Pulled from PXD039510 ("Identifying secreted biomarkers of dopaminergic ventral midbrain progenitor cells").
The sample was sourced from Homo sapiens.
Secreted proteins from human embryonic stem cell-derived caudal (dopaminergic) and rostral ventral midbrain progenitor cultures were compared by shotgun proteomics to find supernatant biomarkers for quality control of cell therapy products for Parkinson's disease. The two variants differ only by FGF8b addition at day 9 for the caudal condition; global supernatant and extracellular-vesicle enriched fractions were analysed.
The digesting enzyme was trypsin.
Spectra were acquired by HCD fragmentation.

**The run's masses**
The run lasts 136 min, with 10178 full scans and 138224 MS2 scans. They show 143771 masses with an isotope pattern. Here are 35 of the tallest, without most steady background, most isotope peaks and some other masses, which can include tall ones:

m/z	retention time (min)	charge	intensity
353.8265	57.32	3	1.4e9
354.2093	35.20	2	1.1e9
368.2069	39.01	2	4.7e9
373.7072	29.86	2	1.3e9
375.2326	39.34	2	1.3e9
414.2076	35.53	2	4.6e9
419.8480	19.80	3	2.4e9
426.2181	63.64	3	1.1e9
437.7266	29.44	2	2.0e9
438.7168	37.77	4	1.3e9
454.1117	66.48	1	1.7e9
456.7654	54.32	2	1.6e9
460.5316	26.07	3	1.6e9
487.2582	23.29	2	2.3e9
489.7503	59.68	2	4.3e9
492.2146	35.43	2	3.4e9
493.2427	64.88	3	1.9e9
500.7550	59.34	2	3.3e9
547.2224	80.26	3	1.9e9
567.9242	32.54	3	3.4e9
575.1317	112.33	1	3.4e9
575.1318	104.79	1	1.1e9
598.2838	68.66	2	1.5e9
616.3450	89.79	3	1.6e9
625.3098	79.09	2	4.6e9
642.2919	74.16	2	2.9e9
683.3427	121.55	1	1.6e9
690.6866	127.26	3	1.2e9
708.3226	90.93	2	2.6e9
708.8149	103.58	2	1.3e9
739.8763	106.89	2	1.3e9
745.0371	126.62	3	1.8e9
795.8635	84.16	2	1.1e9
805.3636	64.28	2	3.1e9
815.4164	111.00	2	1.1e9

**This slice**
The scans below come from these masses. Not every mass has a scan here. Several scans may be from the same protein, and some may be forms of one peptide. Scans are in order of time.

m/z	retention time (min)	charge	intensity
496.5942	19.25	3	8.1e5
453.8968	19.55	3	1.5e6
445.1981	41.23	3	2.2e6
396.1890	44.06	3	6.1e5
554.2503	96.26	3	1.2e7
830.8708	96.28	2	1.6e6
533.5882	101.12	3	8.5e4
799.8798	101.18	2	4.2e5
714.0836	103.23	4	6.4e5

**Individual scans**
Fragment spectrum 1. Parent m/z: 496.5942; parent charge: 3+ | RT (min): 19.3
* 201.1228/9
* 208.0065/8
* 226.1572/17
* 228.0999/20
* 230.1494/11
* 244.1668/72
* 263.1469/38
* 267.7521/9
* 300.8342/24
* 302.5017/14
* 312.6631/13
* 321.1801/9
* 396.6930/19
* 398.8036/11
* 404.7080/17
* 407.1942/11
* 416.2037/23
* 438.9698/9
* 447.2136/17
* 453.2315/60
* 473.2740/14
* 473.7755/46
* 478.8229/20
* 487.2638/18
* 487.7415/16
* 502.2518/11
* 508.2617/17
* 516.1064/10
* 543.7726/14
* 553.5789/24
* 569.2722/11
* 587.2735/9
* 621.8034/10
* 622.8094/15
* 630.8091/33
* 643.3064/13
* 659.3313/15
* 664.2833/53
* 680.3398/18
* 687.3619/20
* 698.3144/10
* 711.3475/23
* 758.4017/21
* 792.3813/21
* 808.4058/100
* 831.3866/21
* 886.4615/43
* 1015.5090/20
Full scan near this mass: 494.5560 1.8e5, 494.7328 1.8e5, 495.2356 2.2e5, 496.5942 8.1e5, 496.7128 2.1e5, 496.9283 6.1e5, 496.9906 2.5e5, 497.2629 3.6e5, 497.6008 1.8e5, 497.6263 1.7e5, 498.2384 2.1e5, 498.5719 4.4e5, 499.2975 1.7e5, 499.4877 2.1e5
Suggested sequence: KVSSAEGAAK[+57.0215]EEPK
Assignment confidence: 75%
Source protein: Non-histone chromosomal protein HMG-14 (HMGN1, P05114), if the peptide is right
Labelled peaks:
244.1668,y(2)
886.4615,y(8)
630.8091,y(12)^2
758.4017,y(6)
687.3619,y(5)
1015.5090,y(9)
680.3398,y(13)^2
226.1572,y(2)-18
508.2617,y(9)^2
622.8094,b(12)^2
659.3313,b(7)
543.7726,y(10)^2
473.2740,b(5)
502.2518,y(4)
621.8034,y(12)-18^2

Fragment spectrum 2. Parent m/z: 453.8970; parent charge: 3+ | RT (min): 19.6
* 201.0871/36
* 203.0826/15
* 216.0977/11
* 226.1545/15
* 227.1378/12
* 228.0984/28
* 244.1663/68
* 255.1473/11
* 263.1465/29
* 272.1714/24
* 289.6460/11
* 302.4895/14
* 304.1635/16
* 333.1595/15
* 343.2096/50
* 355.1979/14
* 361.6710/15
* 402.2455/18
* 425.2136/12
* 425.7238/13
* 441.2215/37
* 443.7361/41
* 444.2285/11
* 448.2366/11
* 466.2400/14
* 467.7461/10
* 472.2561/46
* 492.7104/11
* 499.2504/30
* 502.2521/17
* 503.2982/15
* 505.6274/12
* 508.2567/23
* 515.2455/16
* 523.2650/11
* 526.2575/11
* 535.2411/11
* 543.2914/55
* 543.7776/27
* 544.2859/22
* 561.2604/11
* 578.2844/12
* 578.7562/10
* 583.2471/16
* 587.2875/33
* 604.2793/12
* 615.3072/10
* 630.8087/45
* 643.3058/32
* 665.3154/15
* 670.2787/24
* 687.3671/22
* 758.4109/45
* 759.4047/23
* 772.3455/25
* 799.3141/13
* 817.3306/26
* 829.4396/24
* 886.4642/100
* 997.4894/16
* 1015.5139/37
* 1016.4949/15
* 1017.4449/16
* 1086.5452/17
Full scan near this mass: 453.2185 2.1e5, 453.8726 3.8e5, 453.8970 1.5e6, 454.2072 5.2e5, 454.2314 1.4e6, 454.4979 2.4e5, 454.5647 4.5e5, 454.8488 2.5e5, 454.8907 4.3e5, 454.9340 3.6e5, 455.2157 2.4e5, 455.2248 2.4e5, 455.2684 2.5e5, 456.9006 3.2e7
Suggested sequence: VSSAEGAAK[+57.0215]EEPK
Assignment confidence: 90%
Source protein: Non-histone chromosomal protein HMG-14 (HMGN1, P05114)
Labelled peaks:
886.4642,y(8)
244.1663,y(2)
630.8087,y(12)^2
758.4109,y(6)
443.7361,y(8)^2
1015.5139,y(9)
201.0871,internal AE
587.2875,y(11)^2
499.2504,y(9)-18^2
543.7776,y(10)^2
829.4396,y(7)
508.2567,y(9)^2
687.3671,y(5)
1086.5452,y(10)
502.2521,y(4)
997.4894,y(9)-18
515.2455,internal AK[+57.0215]EE
226.1545,y(2)-18
355.1979,y(3)-18
227.1378,y(2)-17
578.2844,y(11)-18^2

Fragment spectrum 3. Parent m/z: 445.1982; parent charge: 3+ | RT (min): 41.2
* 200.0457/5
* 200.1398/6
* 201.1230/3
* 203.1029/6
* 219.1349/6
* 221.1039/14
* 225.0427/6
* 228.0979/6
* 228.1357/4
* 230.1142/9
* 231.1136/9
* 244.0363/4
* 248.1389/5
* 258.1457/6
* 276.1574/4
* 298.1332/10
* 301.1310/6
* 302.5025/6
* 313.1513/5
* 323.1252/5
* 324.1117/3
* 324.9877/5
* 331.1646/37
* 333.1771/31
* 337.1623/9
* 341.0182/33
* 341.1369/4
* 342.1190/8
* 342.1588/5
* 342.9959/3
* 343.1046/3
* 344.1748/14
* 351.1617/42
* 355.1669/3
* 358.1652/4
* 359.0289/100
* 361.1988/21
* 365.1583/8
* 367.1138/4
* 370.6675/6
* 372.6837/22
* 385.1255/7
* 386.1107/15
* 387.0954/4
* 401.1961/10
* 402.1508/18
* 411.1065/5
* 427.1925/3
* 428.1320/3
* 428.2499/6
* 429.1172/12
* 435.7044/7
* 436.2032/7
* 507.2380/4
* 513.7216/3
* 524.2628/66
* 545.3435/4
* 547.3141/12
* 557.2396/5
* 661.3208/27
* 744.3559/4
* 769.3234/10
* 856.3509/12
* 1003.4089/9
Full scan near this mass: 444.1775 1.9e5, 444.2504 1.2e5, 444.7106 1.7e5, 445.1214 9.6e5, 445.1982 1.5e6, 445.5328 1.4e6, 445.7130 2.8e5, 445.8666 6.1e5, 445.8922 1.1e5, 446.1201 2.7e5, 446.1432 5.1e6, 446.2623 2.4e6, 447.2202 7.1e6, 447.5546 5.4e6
Suggested sequence: TTQFSC[+119.0041]TLGEK
Assignment confidence: 90%
Source protein: Fatty acid-binding protein 5 (FABP5, Q01469)
Labelled peaks:
331.1646,b(3)
333.1771,y(3)
856.3509,y(7)
547.3141,y(5)
769.3234,y(6)
1003.4089,y(8)
428.2499,y(4)-18
258.1457,y(2)-18
203.1029,b(2)
557.2396,y(9)-18^2
313.1513,b(3)-18
276.1574,y(2)

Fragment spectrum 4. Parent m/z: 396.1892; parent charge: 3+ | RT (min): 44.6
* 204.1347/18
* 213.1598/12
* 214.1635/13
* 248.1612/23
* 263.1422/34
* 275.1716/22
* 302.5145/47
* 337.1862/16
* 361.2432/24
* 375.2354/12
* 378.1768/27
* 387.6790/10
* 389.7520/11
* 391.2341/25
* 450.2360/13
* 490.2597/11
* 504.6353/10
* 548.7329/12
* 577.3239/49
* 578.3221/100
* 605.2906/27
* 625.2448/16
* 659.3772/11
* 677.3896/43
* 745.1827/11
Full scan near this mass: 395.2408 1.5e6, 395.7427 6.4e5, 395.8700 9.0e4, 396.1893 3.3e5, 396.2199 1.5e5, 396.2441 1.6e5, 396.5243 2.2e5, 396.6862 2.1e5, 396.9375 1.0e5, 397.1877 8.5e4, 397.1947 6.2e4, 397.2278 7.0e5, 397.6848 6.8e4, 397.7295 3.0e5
Suggested sequence: no peptide assigned

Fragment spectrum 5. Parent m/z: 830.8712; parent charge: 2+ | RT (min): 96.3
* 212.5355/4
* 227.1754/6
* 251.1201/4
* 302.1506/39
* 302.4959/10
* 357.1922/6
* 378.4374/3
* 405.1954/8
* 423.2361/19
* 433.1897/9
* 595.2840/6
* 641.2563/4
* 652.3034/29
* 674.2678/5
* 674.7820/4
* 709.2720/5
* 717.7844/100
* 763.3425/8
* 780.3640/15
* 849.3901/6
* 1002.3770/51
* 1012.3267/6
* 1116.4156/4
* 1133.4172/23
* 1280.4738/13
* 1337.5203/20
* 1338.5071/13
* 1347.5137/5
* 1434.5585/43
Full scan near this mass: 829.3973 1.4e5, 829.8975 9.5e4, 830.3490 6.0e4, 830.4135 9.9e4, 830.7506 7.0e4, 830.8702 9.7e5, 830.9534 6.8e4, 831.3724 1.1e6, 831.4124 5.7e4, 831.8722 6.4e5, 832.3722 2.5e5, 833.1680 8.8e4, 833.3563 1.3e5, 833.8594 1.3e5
Suggested sequence: IIPGFMC[+119.0041]QGGDFTR
Assignment confidence: 90%
Source protein: Peptidyl-prolyl cis-trans isomerase A (PPIA, P62937) (or a close relative)
Labelled peaks:
717.7844,y(12)^2
1002.3770,y(8)
1434.5585,y(12)
302.1506,internal PGF
652.3034,y(6)
1133.4172,y(9)
423.2361,y(3)
780.3640,y(7)
433.1897,internal PGFM
763.3425,y(7)-17
595.2840,y(5)
227.1754,b(2)
709.2720,y(12)-17^2

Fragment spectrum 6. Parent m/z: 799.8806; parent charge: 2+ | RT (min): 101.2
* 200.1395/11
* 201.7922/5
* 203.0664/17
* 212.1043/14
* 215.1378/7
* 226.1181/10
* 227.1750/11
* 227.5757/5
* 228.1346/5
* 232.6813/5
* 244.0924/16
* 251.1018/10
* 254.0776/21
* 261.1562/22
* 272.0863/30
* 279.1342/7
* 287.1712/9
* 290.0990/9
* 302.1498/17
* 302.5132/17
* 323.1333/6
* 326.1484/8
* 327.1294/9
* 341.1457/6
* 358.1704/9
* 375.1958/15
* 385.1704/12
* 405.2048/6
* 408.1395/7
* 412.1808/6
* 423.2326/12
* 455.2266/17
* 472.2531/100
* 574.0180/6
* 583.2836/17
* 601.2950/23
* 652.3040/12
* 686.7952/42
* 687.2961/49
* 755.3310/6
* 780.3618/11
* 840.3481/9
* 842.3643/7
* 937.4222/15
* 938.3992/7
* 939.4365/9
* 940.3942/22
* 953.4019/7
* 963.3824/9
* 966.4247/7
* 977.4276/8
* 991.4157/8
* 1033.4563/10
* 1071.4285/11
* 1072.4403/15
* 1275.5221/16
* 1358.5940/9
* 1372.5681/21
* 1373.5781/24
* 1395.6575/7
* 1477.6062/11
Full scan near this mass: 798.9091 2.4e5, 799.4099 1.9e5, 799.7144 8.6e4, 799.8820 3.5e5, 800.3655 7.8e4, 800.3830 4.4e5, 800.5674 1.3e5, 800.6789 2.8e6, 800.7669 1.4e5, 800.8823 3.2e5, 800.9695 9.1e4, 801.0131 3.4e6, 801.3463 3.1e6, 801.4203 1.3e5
Against scan 5, this peptide measures about 61.98 Da lighter. Shared peaks include scan 5's b(2), y(3), y(6) and y(7). Moved by the same mass, divided by the ion's charge: scan 5's y(8) to 940.3942, y(9) to 1071.4285, y(12) to 1372.5681, y(12)^2 to 686.7952.
Suggested sequence: IIPGFMC[+57.0215]QGGDFTR
Assignment confidence: 99%
Source protein: Peptidyl-prolyl cis-trans isomerase A (PPIA, P62937) (or a close relative)
Labelled peaks:
687.2961,y(12)^2 isotope
686.7952,y(12)^2
1373.5781,y(12) isotope
940.3942,y(8)
1372.5681,y(12)
1275.5221,y(11)
652.3040,y(6)
423.2326,y(3)
227.1750,b(2)
780.3618,y(7)
1071.4285,y(9)

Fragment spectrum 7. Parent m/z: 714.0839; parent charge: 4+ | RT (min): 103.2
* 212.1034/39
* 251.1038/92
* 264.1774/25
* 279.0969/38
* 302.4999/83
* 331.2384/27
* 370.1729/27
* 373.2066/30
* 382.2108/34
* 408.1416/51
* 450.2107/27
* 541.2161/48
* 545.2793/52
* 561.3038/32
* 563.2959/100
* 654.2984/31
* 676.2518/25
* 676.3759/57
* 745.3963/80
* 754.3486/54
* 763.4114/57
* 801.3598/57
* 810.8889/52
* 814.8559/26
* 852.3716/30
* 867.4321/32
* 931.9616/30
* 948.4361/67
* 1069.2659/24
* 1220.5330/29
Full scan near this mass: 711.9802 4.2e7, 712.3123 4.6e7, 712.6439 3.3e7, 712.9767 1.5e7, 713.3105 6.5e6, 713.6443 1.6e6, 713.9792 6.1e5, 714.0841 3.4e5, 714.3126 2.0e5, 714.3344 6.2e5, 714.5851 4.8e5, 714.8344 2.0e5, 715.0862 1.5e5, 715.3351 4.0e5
Suggested sequence: HTGPGILSMANAGPNTNGSQFFIC[+119.0041]TAK
Assignment confidence: 40%
Source protein: Peptidyl-prolyl cis-trans isomerase A (PPIA, P62937), if the peptide is right
Labelled peaks:
563.2959,b(6)
745.3963,b(8)-18
948.4361,y(7)
801.3598,y(6)
676.3759,b(7)
763.4114,b(8)
545.2793,b(6)-18
541.2161,y(4)
212.1034,internal PN
382.2108,b(8)^2
654.2984,y(5)
373.2066,b(8)-18^2
852.3716,y(15)^2
1220.5330,y(10)
370.1729,internal GPNT
450.2107,b(5)
814.8559,y(14)-18^2

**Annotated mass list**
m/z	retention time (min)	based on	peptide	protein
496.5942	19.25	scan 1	KVSSAEGAAK[+57.0215]EEPK (uncertain)	HMGN1, if the peptide is right
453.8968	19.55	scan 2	VSSAEGAAK[+57.0215]EEPK	HMGN1
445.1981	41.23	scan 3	TTQFSC[+119.0041]TLGEK	FABP5
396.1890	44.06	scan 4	not assigned	-
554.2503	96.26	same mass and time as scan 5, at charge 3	IIPGFMC[+119.0041]QGGDFTR	PPIA (or a close relative)
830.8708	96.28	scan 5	IIPGFMC[+119.0041]QGGDFTR	PPIA (or a close relative)
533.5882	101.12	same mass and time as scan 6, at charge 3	IIPGFMC[+57.0215]QGGDFTR	PPIA (or a close relative)
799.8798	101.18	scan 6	IIPGFMC[+57.0215]QGGDFTR	PPIA (or a close relative)
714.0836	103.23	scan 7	HTGPGILSMANAGPNTNGSQFFIC[+119.0041]TAK (only a guess)	PPIA, if the peptide is right